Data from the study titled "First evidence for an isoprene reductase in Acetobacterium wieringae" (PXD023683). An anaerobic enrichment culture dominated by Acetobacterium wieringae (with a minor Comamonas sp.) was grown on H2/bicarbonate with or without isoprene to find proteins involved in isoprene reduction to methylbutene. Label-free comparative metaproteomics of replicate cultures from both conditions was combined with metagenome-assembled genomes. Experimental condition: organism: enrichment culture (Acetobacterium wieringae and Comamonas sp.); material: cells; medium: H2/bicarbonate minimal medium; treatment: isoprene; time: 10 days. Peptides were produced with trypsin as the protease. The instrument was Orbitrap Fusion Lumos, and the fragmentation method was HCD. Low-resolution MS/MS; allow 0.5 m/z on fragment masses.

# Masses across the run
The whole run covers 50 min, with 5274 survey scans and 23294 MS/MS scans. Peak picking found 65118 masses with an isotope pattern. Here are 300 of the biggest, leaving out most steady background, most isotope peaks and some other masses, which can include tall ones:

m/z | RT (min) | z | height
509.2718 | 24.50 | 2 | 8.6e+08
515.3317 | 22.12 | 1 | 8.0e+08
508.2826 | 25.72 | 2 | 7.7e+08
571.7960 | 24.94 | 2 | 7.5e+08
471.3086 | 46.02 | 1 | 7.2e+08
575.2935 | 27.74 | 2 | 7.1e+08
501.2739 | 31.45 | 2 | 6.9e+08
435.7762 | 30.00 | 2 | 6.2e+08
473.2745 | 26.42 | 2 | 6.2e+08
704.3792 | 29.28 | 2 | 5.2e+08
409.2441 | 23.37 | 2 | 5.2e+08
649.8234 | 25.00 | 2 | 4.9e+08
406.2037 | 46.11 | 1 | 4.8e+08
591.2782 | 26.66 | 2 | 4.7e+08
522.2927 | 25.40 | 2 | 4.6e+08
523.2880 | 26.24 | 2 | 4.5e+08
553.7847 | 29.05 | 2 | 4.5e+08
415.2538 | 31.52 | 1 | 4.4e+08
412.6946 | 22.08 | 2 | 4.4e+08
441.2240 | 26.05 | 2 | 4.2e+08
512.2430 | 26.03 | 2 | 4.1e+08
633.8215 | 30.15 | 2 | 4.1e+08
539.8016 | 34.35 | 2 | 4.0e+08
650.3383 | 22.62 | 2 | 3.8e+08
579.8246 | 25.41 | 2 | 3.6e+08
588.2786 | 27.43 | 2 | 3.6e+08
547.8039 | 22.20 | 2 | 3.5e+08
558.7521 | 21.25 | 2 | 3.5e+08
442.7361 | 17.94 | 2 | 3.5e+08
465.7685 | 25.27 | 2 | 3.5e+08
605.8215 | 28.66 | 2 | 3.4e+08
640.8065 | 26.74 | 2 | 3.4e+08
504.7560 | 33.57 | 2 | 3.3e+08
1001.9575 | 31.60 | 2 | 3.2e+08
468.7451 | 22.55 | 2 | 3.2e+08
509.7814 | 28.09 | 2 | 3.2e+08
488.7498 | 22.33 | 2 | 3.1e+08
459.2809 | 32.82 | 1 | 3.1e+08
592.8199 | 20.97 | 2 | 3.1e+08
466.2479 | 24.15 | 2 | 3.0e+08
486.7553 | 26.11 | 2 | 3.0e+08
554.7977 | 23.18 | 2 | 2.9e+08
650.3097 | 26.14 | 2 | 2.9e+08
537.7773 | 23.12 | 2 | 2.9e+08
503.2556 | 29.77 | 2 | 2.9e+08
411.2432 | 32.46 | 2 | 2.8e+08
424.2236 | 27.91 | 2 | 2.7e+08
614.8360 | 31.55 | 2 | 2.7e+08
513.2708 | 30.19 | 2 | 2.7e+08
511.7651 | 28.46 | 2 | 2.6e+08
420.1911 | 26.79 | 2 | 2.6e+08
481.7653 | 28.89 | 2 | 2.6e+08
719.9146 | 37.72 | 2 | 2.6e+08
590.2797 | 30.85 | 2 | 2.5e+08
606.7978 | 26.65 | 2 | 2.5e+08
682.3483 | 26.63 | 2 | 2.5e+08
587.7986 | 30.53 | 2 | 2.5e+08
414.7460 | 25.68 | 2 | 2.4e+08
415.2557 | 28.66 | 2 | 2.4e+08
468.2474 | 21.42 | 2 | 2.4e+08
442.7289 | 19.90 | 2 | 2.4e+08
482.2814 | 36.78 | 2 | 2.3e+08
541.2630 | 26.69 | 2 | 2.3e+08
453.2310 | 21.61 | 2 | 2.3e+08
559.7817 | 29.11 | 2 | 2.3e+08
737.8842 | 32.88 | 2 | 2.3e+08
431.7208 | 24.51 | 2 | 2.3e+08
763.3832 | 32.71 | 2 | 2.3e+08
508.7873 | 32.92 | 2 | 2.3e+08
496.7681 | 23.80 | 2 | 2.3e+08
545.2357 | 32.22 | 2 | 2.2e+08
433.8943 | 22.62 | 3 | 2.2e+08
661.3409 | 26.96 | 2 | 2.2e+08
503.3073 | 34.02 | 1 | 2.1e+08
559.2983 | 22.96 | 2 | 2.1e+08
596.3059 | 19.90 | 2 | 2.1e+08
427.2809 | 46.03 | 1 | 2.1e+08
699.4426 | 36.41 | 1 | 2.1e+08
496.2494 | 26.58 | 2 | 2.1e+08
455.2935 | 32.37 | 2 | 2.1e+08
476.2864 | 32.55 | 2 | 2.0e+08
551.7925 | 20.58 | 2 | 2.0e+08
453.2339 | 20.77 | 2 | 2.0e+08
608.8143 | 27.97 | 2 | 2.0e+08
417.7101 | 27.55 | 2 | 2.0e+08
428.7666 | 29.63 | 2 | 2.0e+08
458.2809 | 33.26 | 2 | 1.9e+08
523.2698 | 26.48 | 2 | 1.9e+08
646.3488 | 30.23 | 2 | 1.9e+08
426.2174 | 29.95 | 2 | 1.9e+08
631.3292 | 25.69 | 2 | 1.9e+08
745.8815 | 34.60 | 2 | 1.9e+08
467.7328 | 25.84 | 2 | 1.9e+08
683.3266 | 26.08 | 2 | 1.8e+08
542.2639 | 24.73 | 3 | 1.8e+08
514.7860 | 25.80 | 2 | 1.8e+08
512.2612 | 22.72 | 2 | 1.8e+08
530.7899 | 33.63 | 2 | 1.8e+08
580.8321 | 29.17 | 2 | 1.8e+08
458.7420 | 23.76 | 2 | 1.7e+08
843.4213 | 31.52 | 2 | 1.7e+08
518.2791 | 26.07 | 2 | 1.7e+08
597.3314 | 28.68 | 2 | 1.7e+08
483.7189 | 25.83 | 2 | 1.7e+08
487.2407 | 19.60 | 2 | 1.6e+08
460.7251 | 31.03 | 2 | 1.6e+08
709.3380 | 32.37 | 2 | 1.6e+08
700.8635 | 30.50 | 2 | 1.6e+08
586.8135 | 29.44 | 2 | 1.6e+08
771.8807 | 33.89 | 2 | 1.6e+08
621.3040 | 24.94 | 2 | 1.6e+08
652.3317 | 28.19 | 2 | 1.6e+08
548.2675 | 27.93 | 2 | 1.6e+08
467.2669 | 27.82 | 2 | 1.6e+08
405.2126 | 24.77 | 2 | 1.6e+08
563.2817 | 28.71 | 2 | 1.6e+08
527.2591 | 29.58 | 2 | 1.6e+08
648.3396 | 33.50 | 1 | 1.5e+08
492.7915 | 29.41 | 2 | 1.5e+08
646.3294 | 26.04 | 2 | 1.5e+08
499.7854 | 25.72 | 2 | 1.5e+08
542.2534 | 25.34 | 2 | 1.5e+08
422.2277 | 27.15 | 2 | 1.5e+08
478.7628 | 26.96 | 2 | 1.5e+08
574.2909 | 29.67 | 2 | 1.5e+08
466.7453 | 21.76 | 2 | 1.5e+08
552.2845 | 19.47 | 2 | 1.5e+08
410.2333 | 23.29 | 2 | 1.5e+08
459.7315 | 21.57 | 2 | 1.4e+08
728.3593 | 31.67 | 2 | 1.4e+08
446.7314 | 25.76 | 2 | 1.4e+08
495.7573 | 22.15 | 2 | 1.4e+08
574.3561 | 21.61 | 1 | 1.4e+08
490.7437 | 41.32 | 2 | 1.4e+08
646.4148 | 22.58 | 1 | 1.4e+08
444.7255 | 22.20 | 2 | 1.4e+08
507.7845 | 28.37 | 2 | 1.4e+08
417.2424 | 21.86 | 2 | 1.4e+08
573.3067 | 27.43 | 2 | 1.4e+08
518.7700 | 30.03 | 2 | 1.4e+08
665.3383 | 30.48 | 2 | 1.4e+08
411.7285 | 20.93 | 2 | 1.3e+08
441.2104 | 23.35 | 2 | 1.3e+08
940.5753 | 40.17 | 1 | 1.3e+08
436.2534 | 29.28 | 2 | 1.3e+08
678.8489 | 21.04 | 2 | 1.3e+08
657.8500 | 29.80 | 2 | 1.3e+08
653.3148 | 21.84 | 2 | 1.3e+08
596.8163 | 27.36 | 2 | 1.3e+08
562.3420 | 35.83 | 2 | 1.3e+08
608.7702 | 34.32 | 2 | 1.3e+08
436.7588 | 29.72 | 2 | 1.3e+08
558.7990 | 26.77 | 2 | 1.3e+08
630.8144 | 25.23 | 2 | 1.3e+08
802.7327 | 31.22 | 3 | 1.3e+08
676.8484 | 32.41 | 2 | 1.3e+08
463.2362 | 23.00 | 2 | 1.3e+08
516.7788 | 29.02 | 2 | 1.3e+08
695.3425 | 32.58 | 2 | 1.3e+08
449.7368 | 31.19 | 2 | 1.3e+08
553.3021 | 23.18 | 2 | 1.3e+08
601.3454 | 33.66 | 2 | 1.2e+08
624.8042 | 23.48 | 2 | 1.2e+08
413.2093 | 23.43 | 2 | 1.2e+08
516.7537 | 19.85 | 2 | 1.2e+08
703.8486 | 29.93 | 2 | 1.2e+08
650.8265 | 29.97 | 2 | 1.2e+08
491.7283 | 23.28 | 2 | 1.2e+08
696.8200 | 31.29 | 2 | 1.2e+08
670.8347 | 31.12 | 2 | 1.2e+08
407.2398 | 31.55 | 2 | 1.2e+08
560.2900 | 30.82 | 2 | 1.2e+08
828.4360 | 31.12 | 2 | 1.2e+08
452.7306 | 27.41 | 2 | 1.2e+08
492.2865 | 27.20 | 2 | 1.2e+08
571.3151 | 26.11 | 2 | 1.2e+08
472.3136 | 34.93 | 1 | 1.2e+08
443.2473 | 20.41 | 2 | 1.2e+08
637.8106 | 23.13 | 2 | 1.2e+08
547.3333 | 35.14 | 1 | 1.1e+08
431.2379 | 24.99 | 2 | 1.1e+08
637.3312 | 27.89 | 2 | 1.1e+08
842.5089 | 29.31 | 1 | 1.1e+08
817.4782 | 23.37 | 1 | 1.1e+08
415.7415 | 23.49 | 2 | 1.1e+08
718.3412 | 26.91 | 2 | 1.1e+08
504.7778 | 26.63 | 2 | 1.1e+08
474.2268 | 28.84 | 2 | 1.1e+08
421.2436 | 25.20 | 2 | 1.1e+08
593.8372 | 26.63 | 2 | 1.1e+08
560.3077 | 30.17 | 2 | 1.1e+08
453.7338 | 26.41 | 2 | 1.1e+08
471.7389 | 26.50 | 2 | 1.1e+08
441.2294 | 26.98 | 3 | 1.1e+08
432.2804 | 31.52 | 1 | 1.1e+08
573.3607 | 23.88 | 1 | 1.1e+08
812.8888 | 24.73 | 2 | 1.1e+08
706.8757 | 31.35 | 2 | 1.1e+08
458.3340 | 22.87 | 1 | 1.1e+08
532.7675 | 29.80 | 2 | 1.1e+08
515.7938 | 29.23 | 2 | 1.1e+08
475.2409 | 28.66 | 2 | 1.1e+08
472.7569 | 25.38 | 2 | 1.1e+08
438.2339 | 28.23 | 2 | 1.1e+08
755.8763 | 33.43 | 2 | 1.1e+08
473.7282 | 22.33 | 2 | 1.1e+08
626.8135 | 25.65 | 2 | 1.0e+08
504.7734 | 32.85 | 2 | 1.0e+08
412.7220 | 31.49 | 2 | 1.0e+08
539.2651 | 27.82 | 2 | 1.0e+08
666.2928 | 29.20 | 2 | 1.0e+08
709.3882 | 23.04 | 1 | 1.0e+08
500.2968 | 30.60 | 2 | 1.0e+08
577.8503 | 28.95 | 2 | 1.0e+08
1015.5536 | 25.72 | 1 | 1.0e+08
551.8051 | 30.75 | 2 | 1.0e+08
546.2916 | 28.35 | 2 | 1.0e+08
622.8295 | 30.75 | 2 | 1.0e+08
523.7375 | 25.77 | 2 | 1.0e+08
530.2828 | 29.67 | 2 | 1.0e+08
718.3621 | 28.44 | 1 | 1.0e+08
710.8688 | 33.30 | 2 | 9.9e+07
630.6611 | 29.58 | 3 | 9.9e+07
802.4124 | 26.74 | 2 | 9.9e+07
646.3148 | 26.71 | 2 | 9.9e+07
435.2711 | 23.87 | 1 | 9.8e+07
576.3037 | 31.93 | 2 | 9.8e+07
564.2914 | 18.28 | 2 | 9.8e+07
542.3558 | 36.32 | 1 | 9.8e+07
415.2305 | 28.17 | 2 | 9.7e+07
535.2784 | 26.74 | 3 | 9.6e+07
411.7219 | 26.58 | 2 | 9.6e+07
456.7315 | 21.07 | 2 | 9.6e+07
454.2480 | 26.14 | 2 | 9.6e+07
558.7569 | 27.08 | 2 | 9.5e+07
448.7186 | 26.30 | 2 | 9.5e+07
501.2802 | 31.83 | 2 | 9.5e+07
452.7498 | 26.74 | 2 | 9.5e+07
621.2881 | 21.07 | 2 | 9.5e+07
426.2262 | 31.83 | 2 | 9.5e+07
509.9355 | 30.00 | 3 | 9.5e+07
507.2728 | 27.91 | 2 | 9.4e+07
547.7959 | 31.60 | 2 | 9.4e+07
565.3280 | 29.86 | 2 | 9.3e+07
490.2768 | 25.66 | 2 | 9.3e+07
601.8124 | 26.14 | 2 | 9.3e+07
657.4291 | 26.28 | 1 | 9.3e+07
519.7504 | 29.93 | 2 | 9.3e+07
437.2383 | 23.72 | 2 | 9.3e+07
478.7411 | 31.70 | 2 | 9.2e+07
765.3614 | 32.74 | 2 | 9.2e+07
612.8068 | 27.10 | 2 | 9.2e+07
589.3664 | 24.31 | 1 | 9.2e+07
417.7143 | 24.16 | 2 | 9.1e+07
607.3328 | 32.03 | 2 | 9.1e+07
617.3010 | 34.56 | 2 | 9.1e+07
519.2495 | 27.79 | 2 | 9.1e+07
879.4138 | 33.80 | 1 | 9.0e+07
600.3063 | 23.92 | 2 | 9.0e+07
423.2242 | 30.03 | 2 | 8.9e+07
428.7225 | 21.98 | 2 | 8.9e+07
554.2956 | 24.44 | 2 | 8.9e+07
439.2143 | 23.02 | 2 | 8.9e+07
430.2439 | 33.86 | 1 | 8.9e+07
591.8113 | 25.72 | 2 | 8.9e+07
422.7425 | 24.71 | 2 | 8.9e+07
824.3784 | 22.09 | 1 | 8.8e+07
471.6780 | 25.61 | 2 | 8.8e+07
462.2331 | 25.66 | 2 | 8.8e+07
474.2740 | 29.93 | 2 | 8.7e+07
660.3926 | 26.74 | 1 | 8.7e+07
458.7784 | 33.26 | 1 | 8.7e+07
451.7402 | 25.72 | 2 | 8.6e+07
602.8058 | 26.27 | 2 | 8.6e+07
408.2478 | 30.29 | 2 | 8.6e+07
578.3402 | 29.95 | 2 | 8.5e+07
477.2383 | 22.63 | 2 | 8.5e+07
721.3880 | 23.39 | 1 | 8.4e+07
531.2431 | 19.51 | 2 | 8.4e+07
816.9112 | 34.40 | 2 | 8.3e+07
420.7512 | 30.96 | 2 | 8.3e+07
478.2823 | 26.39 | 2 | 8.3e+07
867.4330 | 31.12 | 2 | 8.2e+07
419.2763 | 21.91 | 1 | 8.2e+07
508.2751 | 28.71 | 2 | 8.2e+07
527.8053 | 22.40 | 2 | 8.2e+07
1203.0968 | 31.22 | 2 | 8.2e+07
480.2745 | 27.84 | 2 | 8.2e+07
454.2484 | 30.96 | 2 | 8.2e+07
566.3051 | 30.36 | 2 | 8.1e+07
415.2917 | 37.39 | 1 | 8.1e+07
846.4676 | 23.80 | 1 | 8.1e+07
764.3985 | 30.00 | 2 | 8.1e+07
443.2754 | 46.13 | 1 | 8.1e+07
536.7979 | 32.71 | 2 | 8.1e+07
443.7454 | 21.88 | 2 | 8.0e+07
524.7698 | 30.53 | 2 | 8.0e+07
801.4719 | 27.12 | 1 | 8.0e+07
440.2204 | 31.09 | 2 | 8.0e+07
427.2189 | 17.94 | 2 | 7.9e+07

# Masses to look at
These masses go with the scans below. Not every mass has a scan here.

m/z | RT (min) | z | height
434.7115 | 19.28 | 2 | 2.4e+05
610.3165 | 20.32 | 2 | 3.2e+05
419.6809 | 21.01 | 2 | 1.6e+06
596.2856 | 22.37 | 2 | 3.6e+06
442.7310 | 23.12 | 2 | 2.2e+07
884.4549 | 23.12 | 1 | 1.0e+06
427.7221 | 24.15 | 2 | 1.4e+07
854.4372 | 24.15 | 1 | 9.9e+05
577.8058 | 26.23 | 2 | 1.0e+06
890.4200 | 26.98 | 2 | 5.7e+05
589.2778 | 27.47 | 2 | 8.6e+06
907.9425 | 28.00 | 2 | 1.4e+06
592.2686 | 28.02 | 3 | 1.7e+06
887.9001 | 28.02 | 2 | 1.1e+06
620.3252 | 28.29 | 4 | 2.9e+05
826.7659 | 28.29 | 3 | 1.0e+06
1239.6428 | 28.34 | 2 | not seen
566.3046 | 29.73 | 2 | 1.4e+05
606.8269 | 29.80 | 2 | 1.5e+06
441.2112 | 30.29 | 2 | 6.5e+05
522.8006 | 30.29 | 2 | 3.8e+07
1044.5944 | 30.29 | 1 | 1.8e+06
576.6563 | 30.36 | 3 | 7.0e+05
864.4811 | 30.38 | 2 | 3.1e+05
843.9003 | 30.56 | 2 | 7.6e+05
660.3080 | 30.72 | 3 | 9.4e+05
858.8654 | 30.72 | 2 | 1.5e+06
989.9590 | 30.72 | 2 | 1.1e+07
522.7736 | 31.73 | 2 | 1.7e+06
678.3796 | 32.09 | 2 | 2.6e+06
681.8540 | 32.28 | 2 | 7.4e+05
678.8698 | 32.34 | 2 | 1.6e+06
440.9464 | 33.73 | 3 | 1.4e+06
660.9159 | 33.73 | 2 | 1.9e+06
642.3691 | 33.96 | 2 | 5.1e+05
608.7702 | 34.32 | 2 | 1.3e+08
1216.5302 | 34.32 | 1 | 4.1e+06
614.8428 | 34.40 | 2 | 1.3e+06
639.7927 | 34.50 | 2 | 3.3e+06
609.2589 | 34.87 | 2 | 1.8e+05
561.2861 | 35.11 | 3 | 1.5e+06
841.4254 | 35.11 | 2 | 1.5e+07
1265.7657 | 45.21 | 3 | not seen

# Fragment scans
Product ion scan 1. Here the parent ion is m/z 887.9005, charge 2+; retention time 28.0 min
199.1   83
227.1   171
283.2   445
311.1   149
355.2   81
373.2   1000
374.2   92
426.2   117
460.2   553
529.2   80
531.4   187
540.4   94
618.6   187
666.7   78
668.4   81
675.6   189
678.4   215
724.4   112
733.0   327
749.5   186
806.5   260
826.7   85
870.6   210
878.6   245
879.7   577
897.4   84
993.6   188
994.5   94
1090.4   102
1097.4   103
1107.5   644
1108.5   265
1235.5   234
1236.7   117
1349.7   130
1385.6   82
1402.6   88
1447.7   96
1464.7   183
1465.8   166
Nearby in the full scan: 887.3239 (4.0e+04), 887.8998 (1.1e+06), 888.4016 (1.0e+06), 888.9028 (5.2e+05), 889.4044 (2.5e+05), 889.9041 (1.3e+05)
Labelled peaks: y3 at 373.2; y4 at 460.2; y5 at 531.4; y6 at 678.4; y7 at 749.5; y9 at 993.6; y10 at 1107.5; y11 at 1235.5; y11²⁺ at 618.6; y12 at 1349.7; y12²⁺ at 675.6; y13 at 1464.7; y13²⁺ at 733.0; y14²⁺ at 806.5; b2 at 311.1; b3 at 426.2; b4 at 540.4; b5 at 668.4; b7 at 897.4; b9 at 1097.4; b12 at 1402.6; y3-H2O at 355.2; y10-NH3 at 1090.4; y13-NH3 at 1447.7; b12-NH3 at 1385.6; a2 at 283.2; y3 iso1 at 374.2; y9 iso1 at 994.5; y10 iso1 at 1108.5; y11 iso1 at 1236.7; y13 iso1 at 1465.8
Rank 1: YFDNKNDEAFASPEK [high]

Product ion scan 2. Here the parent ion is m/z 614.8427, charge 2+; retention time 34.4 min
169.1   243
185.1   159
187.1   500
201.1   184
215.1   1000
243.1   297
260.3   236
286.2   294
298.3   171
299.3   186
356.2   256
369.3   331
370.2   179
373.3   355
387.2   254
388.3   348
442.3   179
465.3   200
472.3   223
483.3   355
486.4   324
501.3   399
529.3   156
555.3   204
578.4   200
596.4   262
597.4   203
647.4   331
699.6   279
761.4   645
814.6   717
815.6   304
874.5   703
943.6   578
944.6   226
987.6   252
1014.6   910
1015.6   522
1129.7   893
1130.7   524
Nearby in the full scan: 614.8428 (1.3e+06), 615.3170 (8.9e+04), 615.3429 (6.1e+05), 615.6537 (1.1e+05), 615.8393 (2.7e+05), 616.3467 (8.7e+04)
Labelled peaks: y2 at 260.3; y3 at 373.3; y4 at 486.4; y6 at 699.6; y7 at 814.6; y8 at 943.6; y8²⁺ at 472.3; y9 at 1014.6; y10 at 1129.7; b2 at 215.1; b3 at 286.2; y2-NH3 at 243.1; a2 at 187.1; a4 at 387.2; y7 iso1 at 815.6; y8 iso1 at 944.6; y9 iso1 at 1015.6; y10 iso1 at 1130.7
Rank 1: VDAEN[Deamidated]NVLLIK [medium] or VDAENN[Deamidated]VLLIK [very low]
Localization is not certain.

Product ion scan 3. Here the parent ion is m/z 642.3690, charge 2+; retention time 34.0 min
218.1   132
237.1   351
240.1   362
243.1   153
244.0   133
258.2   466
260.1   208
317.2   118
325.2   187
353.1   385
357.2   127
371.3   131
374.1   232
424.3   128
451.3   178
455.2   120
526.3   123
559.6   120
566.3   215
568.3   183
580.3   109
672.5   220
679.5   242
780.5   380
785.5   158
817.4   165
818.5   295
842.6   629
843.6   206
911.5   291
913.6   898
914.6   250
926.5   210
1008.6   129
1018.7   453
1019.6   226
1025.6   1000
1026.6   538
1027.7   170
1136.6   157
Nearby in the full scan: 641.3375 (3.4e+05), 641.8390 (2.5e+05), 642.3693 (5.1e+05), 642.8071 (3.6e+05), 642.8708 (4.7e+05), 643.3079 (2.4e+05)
Labelled peaks: y2 at 218.1; y3 at 317.2; y6 at 672.5; y7 at 785.5; y8 at 842.6; y9 at 913.6; y10 at 1026.6; b2 at 258.2; b3 at 371.3; y5-H2O at 526.3; b2-H2O at 240.1; b3-H2O at 353.1; b4-H2O at 424.3; y8 iso1 at 843.6; y9 iso1 at 914.6; y10 iso1 at 1027.7
Rank 1: EQIAGIQNLVAK [high]

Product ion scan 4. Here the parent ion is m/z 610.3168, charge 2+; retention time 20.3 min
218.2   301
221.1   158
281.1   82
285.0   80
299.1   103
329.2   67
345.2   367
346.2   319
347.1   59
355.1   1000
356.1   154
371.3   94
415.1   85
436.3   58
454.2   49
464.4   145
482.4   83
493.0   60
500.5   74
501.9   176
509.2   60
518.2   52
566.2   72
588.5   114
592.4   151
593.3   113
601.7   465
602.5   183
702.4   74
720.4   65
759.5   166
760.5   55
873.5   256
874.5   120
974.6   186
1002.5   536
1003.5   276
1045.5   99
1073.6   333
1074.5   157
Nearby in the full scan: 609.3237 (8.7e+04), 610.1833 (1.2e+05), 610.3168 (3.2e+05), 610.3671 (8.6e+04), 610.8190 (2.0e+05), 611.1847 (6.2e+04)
Labelled peaks: y2 at 218.2; y5 at 518.2; y7 at 720.4; b3 at 371.3; b4 at 500.5; b7 at 759.5; b8 at 873.5; b9 at 1002.5; b9²⁺ at 501.9; b10 at 1073.6; y3-H2O at 329.2; b4-H2O at 482.4; a9 at 974.6; y10-H2O or a10 at 1045.5; precursor-H2O²⁺ at 601.7; b7 iso1 at 760.5; b8 iso1 at 874.5; b9 iso1 at 1003.5; b10 iso1 at 1074.5
Rank 1: RITETTGNEAK [high]

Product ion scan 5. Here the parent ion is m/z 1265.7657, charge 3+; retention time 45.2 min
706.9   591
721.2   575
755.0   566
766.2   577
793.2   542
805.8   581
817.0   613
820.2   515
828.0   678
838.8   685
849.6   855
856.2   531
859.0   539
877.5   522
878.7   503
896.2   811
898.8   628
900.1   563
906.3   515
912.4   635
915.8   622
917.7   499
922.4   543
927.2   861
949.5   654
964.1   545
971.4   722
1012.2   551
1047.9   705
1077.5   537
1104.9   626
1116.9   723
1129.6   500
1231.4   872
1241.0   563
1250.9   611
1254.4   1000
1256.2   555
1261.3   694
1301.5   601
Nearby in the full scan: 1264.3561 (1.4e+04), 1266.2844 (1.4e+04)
Labelled peaks: y21²⁺ at 1116.9
Rank 1: LMLLAQSLLVALLALRASSLLRPHGKSLSVGAVQLR [low]

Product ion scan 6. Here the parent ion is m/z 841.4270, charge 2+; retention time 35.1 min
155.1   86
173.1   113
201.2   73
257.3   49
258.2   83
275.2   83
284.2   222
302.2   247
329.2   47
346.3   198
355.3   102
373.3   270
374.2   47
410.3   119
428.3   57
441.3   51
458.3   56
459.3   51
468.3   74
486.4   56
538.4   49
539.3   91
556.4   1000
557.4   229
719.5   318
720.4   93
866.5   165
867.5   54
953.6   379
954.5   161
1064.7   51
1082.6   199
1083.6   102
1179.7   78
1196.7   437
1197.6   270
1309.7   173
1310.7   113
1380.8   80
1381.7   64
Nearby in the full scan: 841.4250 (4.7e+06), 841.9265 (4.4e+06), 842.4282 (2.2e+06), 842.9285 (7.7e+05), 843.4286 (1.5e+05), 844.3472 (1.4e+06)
Labelled peaks: y2 at 275.2; y3 at 346.3; y4 at 459.3; y5 at 556.4; y6 at 719.5; y7 at 866.5; y8 at 953.6; y9 at 1082.6; y10 at 1196.7; y11 at 1309.7; y12 at 1380.8; b2 at 173.1; b3 at 302.2; b4 at 373.3; b5 at 486.4; y2-H2O at 257.3; y2-NH3 at 258.2; y3-NH3 at 329.2; y4-H2O at 441.3; y5-H2O at 538.4; y5-NH3 at 539.3; y9-H2O at 1064.7; y10-NH3 at 1179.7; b2-H2O at 155.1; b3-H2O at 284.2; b4-H2O at 355.3; b5-H2O at 468.3; a5 at 458.3; b4 iso1 at 374.2; y5 iso1 at 557.4; y6 iso1 at 720.4; y7 iso1 at 867.5; y8 iso1 at 954.5; y9 iso1 at 1083.6; y10 iso1 at 1197.6; y11 iso1 at 1310.7; y12 iso1 at 1381.7
Rank 1: ATEALNESFYPLAQK [high]

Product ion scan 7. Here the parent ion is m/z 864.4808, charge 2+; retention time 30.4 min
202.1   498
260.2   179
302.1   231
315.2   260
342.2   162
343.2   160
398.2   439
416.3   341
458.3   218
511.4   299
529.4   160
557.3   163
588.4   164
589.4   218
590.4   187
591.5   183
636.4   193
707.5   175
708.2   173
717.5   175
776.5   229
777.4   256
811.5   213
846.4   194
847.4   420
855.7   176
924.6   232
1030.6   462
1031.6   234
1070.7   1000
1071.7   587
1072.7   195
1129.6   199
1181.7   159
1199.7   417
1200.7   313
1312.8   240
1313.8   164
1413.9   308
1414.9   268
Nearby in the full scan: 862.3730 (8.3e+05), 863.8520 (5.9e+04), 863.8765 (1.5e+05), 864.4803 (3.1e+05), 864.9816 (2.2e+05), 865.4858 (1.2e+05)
Labelled peaks: y2 at 260.2; y5 at 589.4; y6 at 717.5; y9 at 1070.7; y10 at 1199.7; y11 at 1312.8; y12 at 1413.9; y12²⁺ at 707.5; b2 at 202.1; b3 at 315.2; b4 at 416.3; b5 at 529.4; y10-H2O at 1181.7; b4-H2O at 398.2; b5-H2O at 511.4; precursor-H2O²⁺ at 855.7; y9 iso1 at 1071.7; y10 iso1 at 1200.7; y11 iso1 at 1313.8; y12 iso1 at 1414.9
Rank 1: SNITIEPQKQESLLK [high]

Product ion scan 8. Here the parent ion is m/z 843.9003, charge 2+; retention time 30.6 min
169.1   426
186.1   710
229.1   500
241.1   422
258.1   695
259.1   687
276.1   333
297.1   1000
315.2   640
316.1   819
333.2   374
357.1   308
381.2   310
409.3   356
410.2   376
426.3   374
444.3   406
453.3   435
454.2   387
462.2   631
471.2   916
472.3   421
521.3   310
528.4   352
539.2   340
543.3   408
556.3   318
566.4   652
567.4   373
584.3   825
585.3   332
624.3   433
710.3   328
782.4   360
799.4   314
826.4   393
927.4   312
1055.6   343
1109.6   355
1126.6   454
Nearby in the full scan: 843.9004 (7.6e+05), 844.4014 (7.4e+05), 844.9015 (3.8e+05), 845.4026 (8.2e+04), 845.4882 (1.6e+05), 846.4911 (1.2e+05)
Labelled peaks: y2 at 276.1; y3 at 333.2; y4 at 462.2; b3 at 357.1; b4 at 471.2; b5 at 584.3; b8 at 799.4; b9 at 927.4; b10 at 1055.6; b11 at 1126.6; b4-H2O at 453.3; b7-H2O at 710.3; b5 iso1 at 585.3
Rank 1: ELNNIGSAQQAVEGQE [high]

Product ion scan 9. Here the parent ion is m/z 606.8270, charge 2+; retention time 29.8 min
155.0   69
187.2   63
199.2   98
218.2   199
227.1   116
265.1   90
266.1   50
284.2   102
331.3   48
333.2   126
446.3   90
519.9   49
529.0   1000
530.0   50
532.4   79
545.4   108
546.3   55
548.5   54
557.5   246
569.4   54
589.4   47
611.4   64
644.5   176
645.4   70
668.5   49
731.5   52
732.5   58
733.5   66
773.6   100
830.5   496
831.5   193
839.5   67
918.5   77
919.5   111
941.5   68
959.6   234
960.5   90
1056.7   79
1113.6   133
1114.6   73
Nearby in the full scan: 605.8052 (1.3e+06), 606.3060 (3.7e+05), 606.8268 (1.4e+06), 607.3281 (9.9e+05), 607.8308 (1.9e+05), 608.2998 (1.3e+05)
Labelled peaks: y2 at 218.2; y3 at 333.2; y4 at 446.3; y5 at 545.4; y6 at 644.5; y7 at 773.6; y8 at 830.5; y9 at 959.6; y10 at 1056.7; y10²⁺ at 529.0; y11 at 1113.6; y11²⁺ at 557.5; b6 at 569.4; b7 at 668.5; y9-H2O at 941.5; y10-H2O²⁺ at 519.9; y11-H2O²⁺ at 548.5; y6 iso1 at 645.4; y8 iso1 at 831.5; y9 iso1 at 960.5; y11 iso1 at 1114.6
Rank 1: VGPEGEVVIDAK [high]

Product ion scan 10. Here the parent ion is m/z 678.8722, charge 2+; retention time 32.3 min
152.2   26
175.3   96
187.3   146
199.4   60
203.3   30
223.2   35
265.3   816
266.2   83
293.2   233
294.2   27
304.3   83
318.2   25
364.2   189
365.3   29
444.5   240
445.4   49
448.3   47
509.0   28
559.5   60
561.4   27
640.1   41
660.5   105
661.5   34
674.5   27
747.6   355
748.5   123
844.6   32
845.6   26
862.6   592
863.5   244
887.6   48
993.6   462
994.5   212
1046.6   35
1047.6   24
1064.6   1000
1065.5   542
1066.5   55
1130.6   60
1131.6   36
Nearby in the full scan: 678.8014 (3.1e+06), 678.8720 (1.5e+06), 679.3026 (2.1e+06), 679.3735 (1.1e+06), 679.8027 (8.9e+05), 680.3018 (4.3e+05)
Labelled peaks: none made
Rank 1: no peptide assigned

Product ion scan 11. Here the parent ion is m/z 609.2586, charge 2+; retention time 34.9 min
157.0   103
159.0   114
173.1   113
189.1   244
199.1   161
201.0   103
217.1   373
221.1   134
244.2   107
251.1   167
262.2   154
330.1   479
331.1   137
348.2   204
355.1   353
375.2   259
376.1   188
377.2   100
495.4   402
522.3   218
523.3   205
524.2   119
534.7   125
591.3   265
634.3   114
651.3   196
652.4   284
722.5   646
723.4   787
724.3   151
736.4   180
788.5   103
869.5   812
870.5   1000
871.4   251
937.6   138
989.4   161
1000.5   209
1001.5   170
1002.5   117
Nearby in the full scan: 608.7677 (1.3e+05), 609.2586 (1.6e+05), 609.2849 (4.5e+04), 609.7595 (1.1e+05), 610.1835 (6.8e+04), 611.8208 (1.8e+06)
Labelled peaks: y2 at 262.2; y5 at 523.3; y6 at 652.4; y7 at 723.4; y8 at 870.5; y9 at 1001.5; b2 at 217.1; b3 at 348.2; b4 at 495.4; y2-H2O at 244.2; y6-H2O at 634.3; b2-H2O at 199.1; b3-H2O at 330.1; a2 at 189.1; y7 iso1 at 724.3; y8 iso1 at 871.4; y9 iso1 at 1002.5
Rank 1: DTMFAEFGGN[Deamidated]K [fairly high]

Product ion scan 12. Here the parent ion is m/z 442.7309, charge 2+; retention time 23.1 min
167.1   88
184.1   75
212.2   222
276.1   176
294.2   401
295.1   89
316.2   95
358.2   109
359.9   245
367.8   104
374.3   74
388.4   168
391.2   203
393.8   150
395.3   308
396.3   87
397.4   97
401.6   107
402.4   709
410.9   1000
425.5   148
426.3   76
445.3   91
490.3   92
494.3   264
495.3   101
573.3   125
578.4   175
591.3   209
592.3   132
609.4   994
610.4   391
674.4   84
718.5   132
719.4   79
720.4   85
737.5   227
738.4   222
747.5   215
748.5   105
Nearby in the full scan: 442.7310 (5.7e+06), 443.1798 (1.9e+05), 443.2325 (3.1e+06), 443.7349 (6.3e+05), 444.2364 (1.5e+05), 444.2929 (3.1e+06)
Labelled peaks: y2 at 294.2; y3 at 395.3; y4 at 494.3; y5 at 609.4; y6 at 737.5; b2 at 276.1; b3 at 391.2; b4 at 490.3; b5 at 591.3; b3-NH3 at 374.3; b5-H2O at 573.3; b6-H2O or y6-NH3 at 720.4; y3 iso1 at 396.3; y4 iso1 at 495.3; y5 iso1 at 610.4
Rank 1: M[Oxidation]KDVTFK [high]

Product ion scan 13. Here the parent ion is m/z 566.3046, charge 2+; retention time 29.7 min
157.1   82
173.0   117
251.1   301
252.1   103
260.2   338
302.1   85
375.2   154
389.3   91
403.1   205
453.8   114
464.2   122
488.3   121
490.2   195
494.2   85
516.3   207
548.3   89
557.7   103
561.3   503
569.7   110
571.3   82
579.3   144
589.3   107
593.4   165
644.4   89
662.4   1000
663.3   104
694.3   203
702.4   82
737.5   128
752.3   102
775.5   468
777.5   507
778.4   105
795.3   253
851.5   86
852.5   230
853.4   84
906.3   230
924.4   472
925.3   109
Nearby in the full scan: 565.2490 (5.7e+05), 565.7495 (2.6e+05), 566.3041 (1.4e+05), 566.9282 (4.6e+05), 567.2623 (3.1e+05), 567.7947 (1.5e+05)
Labelled peaks: y3 at 375.2; y4 at 490.2; y5 at 561.3; y6 at 662.4; y7 at 775.5; b2 at 173.0; b6 at 571.3; y1-H2O at 157.1; b9-H2O at 852.5; y6 iso1 at 663.3; b9-H2O iso1 at 853.4
Rank 1: DGALLTADLSR [low] or DGALITADLSR [low]
I/L variants: identical fragment masses.

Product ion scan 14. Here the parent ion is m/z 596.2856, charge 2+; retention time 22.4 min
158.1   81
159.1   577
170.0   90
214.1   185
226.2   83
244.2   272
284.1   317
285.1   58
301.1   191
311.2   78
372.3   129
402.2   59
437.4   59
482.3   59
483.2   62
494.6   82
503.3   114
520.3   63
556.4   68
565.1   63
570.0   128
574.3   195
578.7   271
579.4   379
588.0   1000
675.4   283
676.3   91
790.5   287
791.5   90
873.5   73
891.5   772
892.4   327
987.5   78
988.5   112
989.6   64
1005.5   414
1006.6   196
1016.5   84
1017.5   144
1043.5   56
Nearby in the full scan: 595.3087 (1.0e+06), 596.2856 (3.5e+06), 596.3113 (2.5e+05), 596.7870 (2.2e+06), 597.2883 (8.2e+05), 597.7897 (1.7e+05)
Labelled peaks: y2 at 244.2; y3 at 372.3; y5 at 574.3; y6 at 675.4; y7 at 790.5; y8 at 891.5; y9 at 1005.5; y9²⁺ at 503.3; b2 at 301.1; b3 at 402.2; y2-H2O at 226.2; y5-H2O at 556.4; y8-H2O at 873.5; y8-H2O²⁺ at 437.4; y9-H2O at 987.5; y9-NH3 at 988.5; b2-NH3 at 284.1; a9 at 1017.5; y6 iso1 at 676.3; y7 iso1 at 791.5; y8 iso1 at 892.4; y9-NH3 iso1 at 989.6; y9 iso1 at 1006.6
Rank 1: WNTDTSDKPK [high]

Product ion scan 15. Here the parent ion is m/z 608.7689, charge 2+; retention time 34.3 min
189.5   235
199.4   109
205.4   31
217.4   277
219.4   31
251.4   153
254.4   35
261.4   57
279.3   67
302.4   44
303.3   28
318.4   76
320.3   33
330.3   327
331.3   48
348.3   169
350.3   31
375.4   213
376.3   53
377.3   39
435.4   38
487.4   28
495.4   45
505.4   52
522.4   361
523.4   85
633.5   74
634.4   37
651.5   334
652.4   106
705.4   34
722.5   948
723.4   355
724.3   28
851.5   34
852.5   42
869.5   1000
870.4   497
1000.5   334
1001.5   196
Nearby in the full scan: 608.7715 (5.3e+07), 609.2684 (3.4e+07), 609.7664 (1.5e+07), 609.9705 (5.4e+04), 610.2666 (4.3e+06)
Against scan 11, this peptide measures about 0.98 Da lighter. The peaks in common include that scan's b2, b3 and b4.
Labelled peaks: y2 at 261.4; y3 at 318.4; y4 at 375.4; y5 at 522.4; y6 at 651.5; y7 at 722.5; y8 at 869.5; y8²⁺ at 435.4; y9 at 1000.5; b2 at 217.4; b3 at 348.3; b4 at 495.4; y5-NH3 at 505.4; y6-H2O at 633.5; y7-NH3 at 705.4; y8-H2O at 851.5; y8-NH3 at 852.5; b3-H2O at 330.3; a3 at 320.3; y4 iso1 at 376.3; y5 iso1 at 523.4; y6 iso1 at 652.4; y7 iso1 at 723.4; y8 iso1 at 870.4; y9 iso1 at 1001.5
Rank 1: DTMFAEFGGNK [high]

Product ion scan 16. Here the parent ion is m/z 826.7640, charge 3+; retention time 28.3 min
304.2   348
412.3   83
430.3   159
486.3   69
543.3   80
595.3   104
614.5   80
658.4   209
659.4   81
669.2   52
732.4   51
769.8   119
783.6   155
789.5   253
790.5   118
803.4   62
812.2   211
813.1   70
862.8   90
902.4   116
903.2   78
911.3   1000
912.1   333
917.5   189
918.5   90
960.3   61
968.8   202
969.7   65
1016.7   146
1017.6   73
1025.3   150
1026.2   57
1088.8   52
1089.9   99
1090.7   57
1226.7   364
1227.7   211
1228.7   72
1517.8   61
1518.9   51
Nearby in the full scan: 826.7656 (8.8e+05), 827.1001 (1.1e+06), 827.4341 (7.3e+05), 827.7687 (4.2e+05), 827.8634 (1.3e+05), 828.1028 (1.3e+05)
Labelled peaks: y2 at 304.2; y6 at 732.4; y7 at 789.5; y8 at 917.5; y9 at 1016.7; y11 at 1226.7; y14²⁺ at 783.6; y15²⁺ at 812.2; y16²⁺ at 862.8; y17²⁺ at 911.3; y18²⁺ at 968.8; y19²⁺ at 1025.3; y20²⁺ at 1089.9; y21³⁺ at 769.8; b4 at 430.3; b5 at 543.3; b6 at 658.4; b4-H2O at 412.3; b6 iso1 at 659.4; y7 iso1 at 790.5; y8 iso1 at 918.5; y9 iso1 at 1017.6; y11 iso1 at 1227.7
Rank 1: ATKELDPTGPNQPIVKGEAIDER [high]

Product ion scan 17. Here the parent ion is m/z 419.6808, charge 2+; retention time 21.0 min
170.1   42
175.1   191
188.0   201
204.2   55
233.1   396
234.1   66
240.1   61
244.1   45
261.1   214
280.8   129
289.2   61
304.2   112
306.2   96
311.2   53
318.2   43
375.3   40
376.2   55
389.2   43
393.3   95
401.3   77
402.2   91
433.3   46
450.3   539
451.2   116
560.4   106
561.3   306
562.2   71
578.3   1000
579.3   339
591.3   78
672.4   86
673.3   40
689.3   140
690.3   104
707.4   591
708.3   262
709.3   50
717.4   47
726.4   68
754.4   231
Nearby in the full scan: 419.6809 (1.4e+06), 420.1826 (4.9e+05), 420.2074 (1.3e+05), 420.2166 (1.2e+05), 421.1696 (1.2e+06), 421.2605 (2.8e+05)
Labelled peaks: y1 at 175.1; y2 at 306.2; y3 at 393.3; y4 at 450.3; y5 at 578.3; y6 at 707.4; b2 at 261.1; b3 at 389.2; y2-NH3 at 289.2; y3-H2O at 375.3; y3-NH3 at 376.2; y4-NH3 at 433.3; y5-H2O at 560.4; y5-NH3 at 561.3; y5-H2O²⁺ at 280.8; y6-H2O at 689.3; b2-NH3 at 244.1; a2 at 233.1; y4 iso1 at 451.2; y5-NH3 iso1 at 562.2; y5 iso1 at 579.3; y6 iso1 at 708.3
Rank 1: MEQGSMR [high]

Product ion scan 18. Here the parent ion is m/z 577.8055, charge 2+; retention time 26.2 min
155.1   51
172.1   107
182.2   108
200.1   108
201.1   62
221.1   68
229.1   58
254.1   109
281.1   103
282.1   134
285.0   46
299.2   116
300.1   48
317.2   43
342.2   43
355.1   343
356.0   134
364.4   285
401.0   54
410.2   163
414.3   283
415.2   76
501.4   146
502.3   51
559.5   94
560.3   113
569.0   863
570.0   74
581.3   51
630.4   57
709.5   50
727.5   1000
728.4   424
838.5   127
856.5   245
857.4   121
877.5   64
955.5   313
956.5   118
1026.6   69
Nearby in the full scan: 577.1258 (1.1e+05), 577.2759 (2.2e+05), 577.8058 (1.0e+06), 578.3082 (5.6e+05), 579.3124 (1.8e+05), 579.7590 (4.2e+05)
Labelled peaks: y3 at 317.2; y4 at 414.3; y5 at 501.4; y6 at 630.4; y7 at 727.5; y7²⁺ at 364.4; y8 at 856.5; y9 at 955.5; y10 at 1026.6; b2 at 200.1; b3 at 299.2; y7-H2O at 709.5; b2-H2O at 182.2; b3-H2O at 281.1; b3-NH3 at 282.1; b4-H2O at 410.2; b9-H2O at 877.5; a2 at 172.1; b8 or y8-H2O at 838.5; precursor-H2O²⁺ at 569.0; y4 iso1 at 415.2; y5 iso1 at 502.3; y7 iso1 at 728.4; y8 iso1 at 857.4; y9 iso1 at 956.5
Rank 1: QAVEPESPGLK [high]

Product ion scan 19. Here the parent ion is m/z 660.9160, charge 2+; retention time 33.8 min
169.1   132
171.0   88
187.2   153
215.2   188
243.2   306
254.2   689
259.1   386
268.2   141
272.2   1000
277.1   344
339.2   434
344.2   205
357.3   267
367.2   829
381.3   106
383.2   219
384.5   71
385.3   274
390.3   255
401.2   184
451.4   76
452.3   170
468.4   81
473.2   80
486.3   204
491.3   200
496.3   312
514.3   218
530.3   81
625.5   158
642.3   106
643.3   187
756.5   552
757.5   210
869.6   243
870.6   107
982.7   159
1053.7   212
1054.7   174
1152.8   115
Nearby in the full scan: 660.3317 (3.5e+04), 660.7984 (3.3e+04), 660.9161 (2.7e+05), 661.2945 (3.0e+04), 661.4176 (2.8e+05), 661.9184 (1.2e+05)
Labelled peaks: y7 at 756.5; y8 at 869.6; y9 at 982.7; y10 at 1053.7; y11 at 1152.8; y12²⁺ at 625.5; b2 at 169.1; b3 at 268.2; b4 at 339.2; b5 at 452.3; y4-NH3 at 486.3; y6-NH3 at 642.3; y7 iso1 at 757.5; y8 iso1 at 870.6; y10 iso1 at 1054.7
Rank 1: APVAILPGVDIKK [high]

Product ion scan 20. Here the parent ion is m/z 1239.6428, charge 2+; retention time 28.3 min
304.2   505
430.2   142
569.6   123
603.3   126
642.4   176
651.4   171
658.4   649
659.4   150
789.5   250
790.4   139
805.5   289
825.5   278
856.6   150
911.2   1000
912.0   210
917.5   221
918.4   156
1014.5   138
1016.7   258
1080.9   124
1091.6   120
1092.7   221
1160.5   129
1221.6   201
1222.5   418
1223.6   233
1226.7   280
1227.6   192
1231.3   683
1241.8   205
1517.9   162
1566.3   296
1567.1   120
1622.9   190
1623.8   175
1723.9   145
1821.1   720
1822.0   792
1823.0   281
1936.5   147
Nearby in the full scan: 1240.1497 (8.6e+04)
Same neutral mass as scan 16, in a different charge state and at about the same time. The peaks in common include scan 16's b4, b6, y2, y7, y8, y9, y11 and y17²⁺.
Labelled peaks: y2 at 304.2; y5 at 603.3; y7 at 789.5; y8 at 917.5; y9 at 1016.7; y11 at 1226.7; y15 at 1622.9; y16 at 1723.9; y17 at 1821.1; y17²⁺ at 911.2; b4 at 430.2; b6 at 658.4; b8 at 856.6; y20-H2O²⁺ at 1080.9; b6 iso1 at 659.4; y7 iso1 at 790.4; y8 iso1 at 918.4; y11 iso1 at 1227.6; y15 iso1 at 1623.8; y17 iso1 at 1822.0
Rank 1: ATKELDPTGPNQPIVKGEAIDER [high]

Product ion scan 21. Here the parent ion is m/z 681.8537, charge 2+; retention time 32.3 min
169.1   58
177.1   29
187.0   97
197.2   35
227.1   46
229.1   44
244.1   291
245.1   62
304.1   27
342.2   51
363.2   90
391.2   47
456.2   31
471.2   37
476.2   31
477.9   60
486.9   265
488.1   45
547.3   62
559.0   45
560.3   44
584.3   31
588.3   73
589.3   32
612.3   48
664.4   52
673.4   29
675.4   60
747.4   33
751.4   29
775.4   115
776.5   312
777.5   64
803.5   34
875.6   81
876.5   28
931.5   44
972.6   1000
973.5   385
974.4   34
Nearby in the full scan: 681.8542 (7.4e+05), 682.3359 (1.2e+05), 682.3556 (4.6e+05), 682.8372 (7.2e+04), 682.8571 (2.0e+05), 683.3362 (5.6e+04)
Labelled peaks: y4 at 476.2; y5 at 547.3; y6 at 675.4; y7 at 776.5; y8 at 875.6; y9 at 972.6; y9²⁺ at 486.9; y10²⁺ at 560.3; b2 at 187.0; b3 at 244.1; b4 at 391.2; b2-H2O at 169.1; b3-NH3 at 227.1; b5-NH3 at 471.2; a4 at 363.2; y7 iso1 at 777.5; y8 iso1 at 876.5; y9 iso1 at 973.5
Rank 1: DAGFPVTQATISR [high]

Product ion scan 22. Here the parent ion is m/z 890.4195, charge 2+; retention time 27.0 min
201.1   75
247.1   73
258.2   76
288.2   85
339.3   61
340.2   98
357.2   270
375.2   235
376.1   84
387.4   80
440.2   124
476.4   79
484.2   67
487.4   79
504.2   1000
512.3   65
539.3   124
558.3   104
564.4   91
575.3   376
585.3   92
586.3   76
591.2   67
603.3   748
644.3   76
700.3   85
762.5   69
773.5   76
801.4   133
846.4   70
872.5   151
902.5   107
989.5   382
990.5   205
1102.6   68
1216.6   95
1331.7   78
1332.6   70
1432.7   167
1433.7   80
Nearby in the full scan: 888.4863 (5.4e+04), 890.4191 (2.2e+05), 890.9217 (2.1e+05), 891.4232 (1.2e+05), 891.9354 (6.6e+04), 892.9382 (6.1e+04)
Labelled peaks: y4 at 512.3; y6 at 700.3; y7 at 801.4; y8 at 902.5; y9 at 989.5; y10 at 1102.6; y11 at 1216.6; y12 at 1331.7; y13 at 1432.7; b2 at 201.1; b5 at 564.4; b7-H2O at 773.5; y9 iso1 at 990.5; y12 iso1 at 1332.6; y13 iso1 at 1433.7
Rank 1: TVM[Oxidation]TDNLSTTSTTYTK [high]

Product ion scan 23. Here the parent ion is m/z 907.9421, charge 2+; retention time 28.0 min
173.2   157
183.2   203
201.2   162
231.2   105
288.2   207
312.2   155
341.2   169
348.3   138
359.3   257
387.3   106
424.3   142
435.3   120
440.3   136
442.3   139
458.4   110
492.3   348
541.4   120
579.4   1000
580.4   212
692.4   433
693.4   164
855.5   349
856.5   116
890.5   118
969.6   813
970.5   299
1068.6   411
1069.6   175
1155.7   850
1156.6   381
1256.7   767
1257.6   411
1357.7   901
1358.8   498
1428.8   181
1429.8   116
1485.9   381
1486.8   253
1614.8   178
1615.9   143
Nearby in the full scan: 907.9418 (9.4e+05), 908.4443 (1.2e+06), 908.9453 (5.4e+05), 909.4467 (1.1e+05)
Labelled peaks: y3 at 348.3; y4 at 435.3; y5 at 492.3; y6 at 579.4; y7 at 692.4; y8 at 855.5; y9 at 969.6; y10 at 1068.6; y11 at 1155.7; y12 at 1256.7; y13 at 1357.7; y14 at 1428.8; y15 at 1485.9; y16 at 1614.8; b2 at 201.2; b4 at 387.3; b5 at 458.4; b2-H2O at 183.2; b3-H2O at 312.2; b5-H2O at 440.3; b6-H2O at 541.4; a2 at 173.2; a4 at 359.3; y6 iso1 at 580.4; y7 iso1 at 693.4; y8 iso1 at 856.5; y9 iso1 at 970.5; y10 iso1 at 1069.6; y11 iso1 at 1156.6; y12 iso1 at 1257.6; y13 iso1 at 1358.8; y14 iso1 at 1429.8; y15 iso1 at 1486.8; y16 iso1 at 1615.9
Rank 1: VTEGATTSVNYISGSSNK [high]

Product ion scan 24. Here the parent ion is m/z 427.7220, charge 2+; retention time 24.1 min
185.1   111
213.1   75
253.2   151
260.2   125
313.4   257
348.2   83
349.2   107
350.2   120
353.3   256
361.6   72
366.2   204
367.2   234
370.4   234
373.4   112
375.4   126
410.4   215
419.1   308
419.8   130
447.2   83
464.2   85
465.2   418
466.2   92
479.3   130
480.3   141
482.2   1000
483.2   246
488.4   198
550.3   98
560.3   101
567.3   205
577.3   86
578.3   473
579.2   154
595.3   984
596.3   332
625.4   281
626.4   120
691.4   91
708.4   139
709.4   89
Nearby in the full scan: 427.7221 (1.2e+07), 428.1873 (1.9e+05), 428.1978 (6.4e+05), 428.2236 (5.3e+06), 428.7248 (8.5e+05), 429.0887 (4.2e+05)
Labelled peaks: y2 at 260.2; y3 at 373.4; y4 at 488.4; y5 at 625.4; y5²⁺ at 313.4; y6²⁺ at 370.4; b3 at 367.2; b4 at 482.2; b5 at 595.3; b6 at 708.4; b2-NH3 at 213.1; b3-H2O at 349.2; b3-NH3 at 350.2; b4-H2O at 464.2; b4-NH3 at 465.2; b5-H2O at 577.3; b5-NH3 at 578.3; b6-NH3 at 691.4; a5 at 567.3; precursor-H2O²⁺ at 419.1; b4-NH3 iso1 at 466.2; b4 iso1 at 483.2; b5-NH3 iso1 at 579.2; b5 iso1 at 596.3; y5 iso1 at 626.4
Rank 1: DNHDLIK [high]

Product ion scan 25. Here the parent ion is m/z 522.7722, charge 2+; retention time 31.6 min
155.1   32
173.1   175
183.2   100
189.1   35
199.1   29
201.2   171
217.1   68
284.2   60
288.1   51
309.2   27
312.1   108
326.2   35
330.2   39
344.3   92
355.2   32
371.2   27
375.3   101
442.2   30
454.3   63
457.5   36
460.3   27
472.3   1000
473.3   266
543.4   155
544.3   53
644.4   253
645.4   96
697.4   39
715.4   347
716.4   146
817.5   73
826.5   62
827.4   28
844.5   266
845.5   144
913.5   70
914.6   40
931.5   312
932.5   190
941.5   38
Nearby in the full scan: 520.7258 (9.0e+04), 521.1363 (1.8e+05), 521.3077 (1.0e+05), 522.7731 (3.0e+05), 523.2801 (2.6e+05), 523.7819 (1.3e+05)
Labelled peaks: y3 at 375.3; y4 at 472.3; y5 at 543.4; y6 at 644.4; y7 at 715.4; y8 at 844.5; y9 at 931.5; b2 at 201.2; b3 at 330.2; y4-H2O at 454.3; y7-H2O at 697.4; y8-H2O at 826.5; y9-H2O at 913.5; b2-H2O at 183.2; b3-H2O at 312.1; a2 at 173.1; y4 iso1 at 473.3; y5 iso1 at 544.3; y6 iso1 at 645.4; y7 iso1 at 716.4; y8 iso1 at 845.5; y9 iso1 at 932.5
Rank 1: LSEATAPPMK [high]

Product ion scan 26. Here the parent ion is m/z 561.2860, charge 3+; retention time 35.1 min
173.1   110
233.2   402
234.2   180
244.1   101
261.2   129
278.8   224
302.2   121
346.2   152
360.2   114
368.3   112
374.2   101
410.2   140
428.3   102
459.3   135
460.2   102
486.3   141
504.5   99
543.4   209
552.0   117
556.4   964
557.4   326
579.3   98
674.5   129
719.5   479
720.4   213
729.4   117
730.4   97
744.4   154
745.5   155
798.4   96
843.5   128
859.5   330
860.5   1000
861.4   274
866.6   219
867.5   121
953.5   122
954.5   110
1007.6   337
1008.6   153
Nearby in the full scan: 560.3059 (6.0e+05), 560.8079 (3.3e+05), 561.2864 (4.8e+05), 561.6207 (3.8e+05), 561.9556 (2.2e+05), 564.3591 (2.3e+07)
The same neutral mass as scan 6, at another charge and at about the same time. Recurring here: that scan's b3, b5, y3, y4, y5, y6, y7 and y8.
Labelled peaks: y3 at 346.2; y4 at 459.3; y5 at 556.4; y5²⁺ at 278.8; y6 at 719.5; y7 at 866.6; y8 at 953.5; b2 at 173.1; b3 at 302.2; b5 at 486.3; b7 at 729.4; b8-H2O at 798.4; y5 iso1 at 557.4; y6 iso1 at 720.4; y7 iso1 at 867.5
Rank 1: ATEALNESFYPLAQK [high]

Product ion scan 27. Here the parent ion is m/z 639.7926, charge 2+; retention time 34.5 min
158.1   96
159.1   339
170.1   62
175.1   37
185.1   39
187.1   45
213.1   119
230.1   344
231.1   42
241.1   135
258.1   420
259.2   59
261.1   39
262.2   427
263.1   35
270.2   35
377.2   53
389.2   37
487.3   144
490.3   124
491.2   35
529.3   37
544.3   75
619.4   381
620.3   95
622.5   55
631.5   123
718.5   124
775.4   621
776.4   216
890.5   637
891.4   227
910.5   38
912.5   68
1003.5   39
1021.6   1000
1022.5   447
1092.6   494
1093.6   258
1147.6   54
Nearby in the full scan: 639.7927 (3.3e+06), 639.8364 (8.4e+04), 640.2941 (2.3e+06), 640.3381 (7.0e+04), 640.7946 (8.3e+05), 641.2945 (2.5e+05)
Labelled peaks: y1 at 175.1; y2 at 262.2; y3 at 377.2; y4 at 490.3; y5 at 619.4; y6 at 718.5; y7 at 775.4; y8 at 890.5; y9 at 1021.6; y10 at 1092.6; b2 at 258.1; b3 at 389.2; y1-NH3 at 158.1; y9-H2O at 1003.5; b2-NH3 at 241.1; b4-NH3 at 487.3; a2 at 230.1; y4 iso1 at 491.2; y5 iso1 at 620.3; y7 iso1 at 776.4; y8 iso1 at 891.4; y9 iso1 at 1022.5; y10 iso1 at 1093.6
Rank 1: WAMDGVELDSR [high]

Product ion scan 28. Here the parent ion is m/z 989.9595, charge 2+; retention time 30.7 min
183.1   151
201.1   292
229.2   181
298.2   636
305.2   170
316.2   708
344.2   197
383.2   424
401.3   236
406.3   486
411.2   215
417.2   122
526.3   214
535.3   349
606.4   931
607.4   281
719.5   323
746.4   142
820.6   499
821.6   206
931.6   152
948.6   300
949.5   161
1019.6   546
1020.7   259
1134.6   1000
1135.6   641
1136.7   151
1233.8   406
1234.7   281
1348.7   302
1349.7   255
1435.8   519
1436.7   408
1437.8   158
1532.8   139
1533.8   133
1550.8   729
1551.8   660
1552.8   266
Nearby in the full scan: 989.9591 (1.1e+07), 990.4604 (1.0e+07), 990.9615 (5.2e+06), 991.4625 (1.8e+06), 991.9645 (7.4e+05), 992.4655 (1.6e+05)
Labelled peaks: y3 at 305.2; y4 at 406.3; y5 at 535.3; y6 at 606.4; y7 at 719.5; y8 at 820.6; y9 at 948.6; y10 at 1019.6; y11 at 1134.6; y12 at 1233.8; y13 at 1348.7; y14 at 1435.8; y15 at 1550.8; b2 at 201.1; b3 at 316.2; b7 at 746.4; y9-NH3 at 931.6; y15-H2O at 1532.8; b2-H2O at 183.1; b3-H2O at 298.2; b4-H2O at 411.2; b5-H2O at 526.3; a4 at 401.3; y6 iso1 at 607.4; y8 iso1 at 821.6; y9 iso1 at 949.5; y10 iso1 at 1020.7; y11 iso1 at 1135.6; y12 iso1 at 1234.7; y13 iso1 at 1349.7; y14 iso1 at 1436.7; y15 iso1 at 1551.8
Rank 1: EADIDSDVDAQTIAETGTK [high]

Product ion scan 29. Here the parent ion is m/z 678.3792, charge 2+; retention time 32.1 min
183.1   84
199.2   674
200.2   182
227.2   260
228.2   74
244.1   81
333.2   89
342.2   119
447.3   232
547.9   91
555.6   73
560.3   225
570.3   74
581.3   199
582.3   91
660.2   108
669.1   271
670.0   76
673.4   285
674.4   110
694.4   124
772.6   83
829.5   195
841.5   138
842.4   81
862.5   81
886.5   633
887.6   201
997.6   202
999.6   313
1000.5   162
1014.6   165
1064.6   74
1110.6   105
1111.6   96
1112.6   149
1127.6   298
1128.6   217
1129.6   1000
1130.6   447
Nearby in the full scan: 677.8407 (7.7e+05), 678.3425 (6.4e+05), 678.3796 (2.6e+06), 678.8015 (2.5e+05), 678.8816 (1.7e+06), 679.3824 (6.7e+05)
Labelled peaks: y3 at 333.2; y4 at 447.3; y5 at 560.3; y6 at 673.4; y7 at 772.6; y8 at 829.5; y9 at 886.5; y10 at 1014.6; y11 at 1129.6; b2 at 227.2; b3 at 342.2; y10-NH3 at 997.6; y11-NH3 at 1112.6; a2 at 199.2; y6 iso1 at 674.4; y9 iso1 at 887.6; y11 iso1 at 1130.6
Rank 1: LIDQGGVLLNGEK [high]

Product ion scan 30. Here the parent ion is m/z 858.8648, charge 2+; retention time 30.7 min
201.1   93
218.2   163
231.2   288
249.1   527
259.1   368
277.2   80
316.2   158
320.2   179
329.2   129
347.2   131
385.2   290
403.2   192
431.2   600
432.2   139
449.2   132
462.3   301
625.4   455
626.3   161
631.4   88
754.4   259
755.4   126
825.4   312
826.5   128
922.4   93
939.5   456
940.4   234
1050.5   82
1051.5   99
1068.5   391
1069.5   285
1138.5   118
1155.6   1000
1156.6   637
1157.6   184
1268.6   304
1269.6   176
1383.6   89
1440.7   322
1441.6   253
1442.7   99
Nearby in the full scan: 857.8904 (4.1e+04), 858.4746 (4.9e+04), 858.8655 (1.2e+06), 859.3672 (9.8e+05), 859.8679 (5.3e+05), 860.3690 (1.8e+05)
Labelled peaks: y2 at 218.2; y3 at 347.2; y4 at 462.3; y5 at 625.4; y6 at 754.4; y7 at 825.4; y8 at 939.5; y9 at 1068.5; y10 at 1155.6; y11 at 1268.6; y12 at 1383.6; y13 at 1440.7; b2 at 277.2; b4 at 449.2; y2-NH3 at 201.1; y3-H2O at 329.2; y8-NH3 at 922.4; y9-H2O at 1050.5; y9-NH3 at 1051.5; y10-NH3 at 1138.5; b2-H2O at 259.1; b3-H2O at 316.2; b4-H2O at 431.2; b6-H2O at 631.4; a2 at 249.1; b4-H2O iso1 at 432.2; y5 iso1 at 626.3; y6 iso1 at 755.4; y7 iso1 at 826.5; y8 iso1 at 940.4; y9 iso1 at 1069.5; y10 iso1 at 1156.6; y11 iso1 at 1269.6; y13 iso1 at 1441.6
Rank 1: EFGDLSENAEYDEAK [high]

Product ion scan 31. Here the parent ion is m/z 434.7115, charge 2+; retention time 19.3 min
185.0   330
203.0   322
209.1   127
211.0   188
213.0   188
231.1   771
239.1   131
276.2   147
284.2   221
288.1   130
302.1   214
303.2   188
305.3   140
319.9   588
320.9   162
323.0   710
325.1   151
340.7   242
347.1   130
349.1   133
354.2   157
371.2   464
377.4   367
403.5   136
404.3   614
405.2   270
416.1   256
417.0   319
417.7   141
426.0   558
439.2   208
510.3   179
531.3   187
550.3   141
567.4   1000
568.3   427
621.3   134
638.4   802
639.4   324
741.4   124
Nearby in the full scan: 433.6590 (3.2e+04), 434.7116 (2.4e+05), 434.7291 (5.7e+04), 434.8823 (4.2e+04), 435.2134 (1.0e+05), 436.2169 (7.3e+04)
Labelled peaks: y2 at 303.2; y3 at 404.3; y4 at 567.4; y5 at 638.4; y5²⁺ at 319.9; y6²⁺ at 377.4; b2 at 231.1; b3 at 302.1; y4-NH3 at 550.3; b2-H2O at 213.0; a2 at 203.0; b3-H2O or y4²⁺ at 284.2; precursor-H2O²⁺ at 426.0; y4 iso1 at 568.3; y5 iso1 at 639.4
Rank 1: DDAYTRK [high]

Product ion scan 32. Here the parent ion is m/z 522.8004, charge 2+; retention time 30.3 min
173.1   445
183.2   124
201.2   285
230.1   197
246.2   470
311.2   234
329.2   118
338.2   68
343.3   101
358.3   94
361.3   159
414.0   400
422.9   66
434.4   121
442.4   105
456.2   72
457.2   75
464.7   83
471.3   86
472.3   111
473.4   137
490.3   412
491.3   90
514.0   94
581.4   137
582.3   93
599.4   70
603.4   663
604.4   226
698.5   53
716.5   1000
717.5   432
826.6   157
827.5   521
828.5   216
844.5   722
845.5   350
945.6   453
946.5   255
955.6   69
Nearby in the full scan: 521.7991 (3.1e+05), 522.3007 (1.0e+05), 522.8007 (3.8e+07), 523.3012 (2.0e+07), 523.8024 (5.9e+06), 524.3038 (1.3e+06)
Labelled peaks: y2 at 246.2; y3 at 361.3; y4 at 490.3; y5 at 603.4; y6 at 716.5; y7 at 844.5; y7²⁺ at 422.9; y8 at 945.6; y8²⁺ at 473.4; b2 at 201.2; b3 at 329.2; b4 at 442.4; y3-H2O at 343.3; y4-H2O at 472.3; y6-H2O at 698.5; y7-H2O at 826.6; y7-NH3 at 827.5; b2-H2O at 183.2; b3-H2O at 311.2; a2 at 173.1; precursor-H2O²⁺ at 514.0; y4 iso1 at 491.3; y5 iso1 at 604.4; y6 iso1 at 717.5; y7-NH3 iso1 at 828.5; y7 iso1 at 845.5; y8 iso1 at 946.5
Rank 1: VTQLIEDVK [high]

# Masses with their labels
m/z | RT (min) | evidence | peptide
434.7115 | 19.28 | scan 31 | DDAYTRK
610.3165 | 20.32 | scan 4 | RITETTGNEAK
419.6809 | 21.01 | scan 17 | MEQGSMR
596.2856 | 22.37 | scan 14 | WNTDTSDKPK
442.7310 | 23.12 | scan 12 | M[Oxidation]KDVTFK
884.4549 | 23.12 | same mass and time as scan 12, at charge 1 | M[Oxidation]KDVTFK
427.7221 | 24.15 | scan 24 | DNHDLIK
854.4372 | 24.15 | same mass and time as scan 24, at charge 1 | DNHDLIK
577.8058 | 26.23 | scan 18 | QAVEPESPGLK
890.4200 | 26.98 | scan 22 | TVM[Oxidation]TDNLSTTSTTYTK
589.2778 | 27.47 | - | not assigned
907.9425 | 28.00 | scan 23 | VTEGATTSVNYISGSSNK
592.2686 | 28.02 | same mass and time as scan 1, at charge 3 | YFDNKNDEAFASPEK
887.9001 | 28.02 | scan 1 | YFDNKNDEAFASPEK
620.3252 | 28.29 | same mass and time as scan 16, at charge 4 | ATKELDPTGPNQPIVKGEAIDER
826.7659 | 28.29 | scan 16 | ATKELDPTGPNQPIVKGEAIDER
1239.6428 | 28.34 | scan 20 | ATKELDPTGPNQPIVKGEAIDER
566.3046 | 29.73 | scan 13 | DGALLTADLSR (I or L uncertain)
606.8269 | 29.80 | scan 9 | VGPEGEVVIDAK
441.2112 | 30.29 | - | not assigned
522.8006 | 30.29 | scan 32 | VTQLIEDVK
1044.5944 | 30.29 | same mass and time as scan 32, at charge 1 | VTQLIEDVK
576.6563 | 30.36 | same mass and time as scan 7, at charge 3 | SNITIEPQKQESLLK
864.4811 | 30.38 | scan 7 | SNITIEPQKQESLLK
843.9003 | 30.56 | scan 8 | ELNNIGSAQQAVEGQE
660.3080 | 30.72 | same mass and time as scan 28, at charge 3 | EADIDSDVDAQTIAETGTK
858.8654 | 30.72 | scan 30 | EFGDLSENAEYDEAK
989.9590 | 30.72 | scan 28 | EADIDSDVDAQTIAETGTK
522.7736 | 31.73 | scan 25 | LSEATAPPMK
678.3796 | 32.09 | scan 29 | LIDQGGVLLNGEK
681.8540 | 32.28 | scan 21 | DAGFPVTQATISR
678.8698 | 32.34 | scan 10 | not assigned
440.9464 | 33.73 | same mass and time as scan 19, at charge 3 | APVAILPGVDIKK
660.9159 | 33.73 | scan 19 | APVAILPGVDIKK
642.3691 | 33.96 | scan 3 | EQIAGIQNLVAK
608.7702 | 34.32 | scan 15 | DTMFAEFGGNK
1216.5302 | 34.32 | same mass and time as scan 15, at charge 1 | DTMFAEFGGNK
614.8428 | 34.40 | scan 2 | VDAEN[Deamidated]NVLLIK (site uncertain)
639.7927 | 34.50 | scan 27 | WAMDGVELDSR
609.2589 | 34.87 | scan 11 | DTMFAEFGGN[Deamidated]K
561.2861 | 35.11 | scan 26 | ATEALNESFYPLAQK
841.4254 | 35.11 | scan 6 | ATEALNESFYPLAQK
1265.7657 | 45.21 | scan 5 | LMLLAQSLLVALLALRASSLLRPHGKSLSVGAVQLR (uncertain)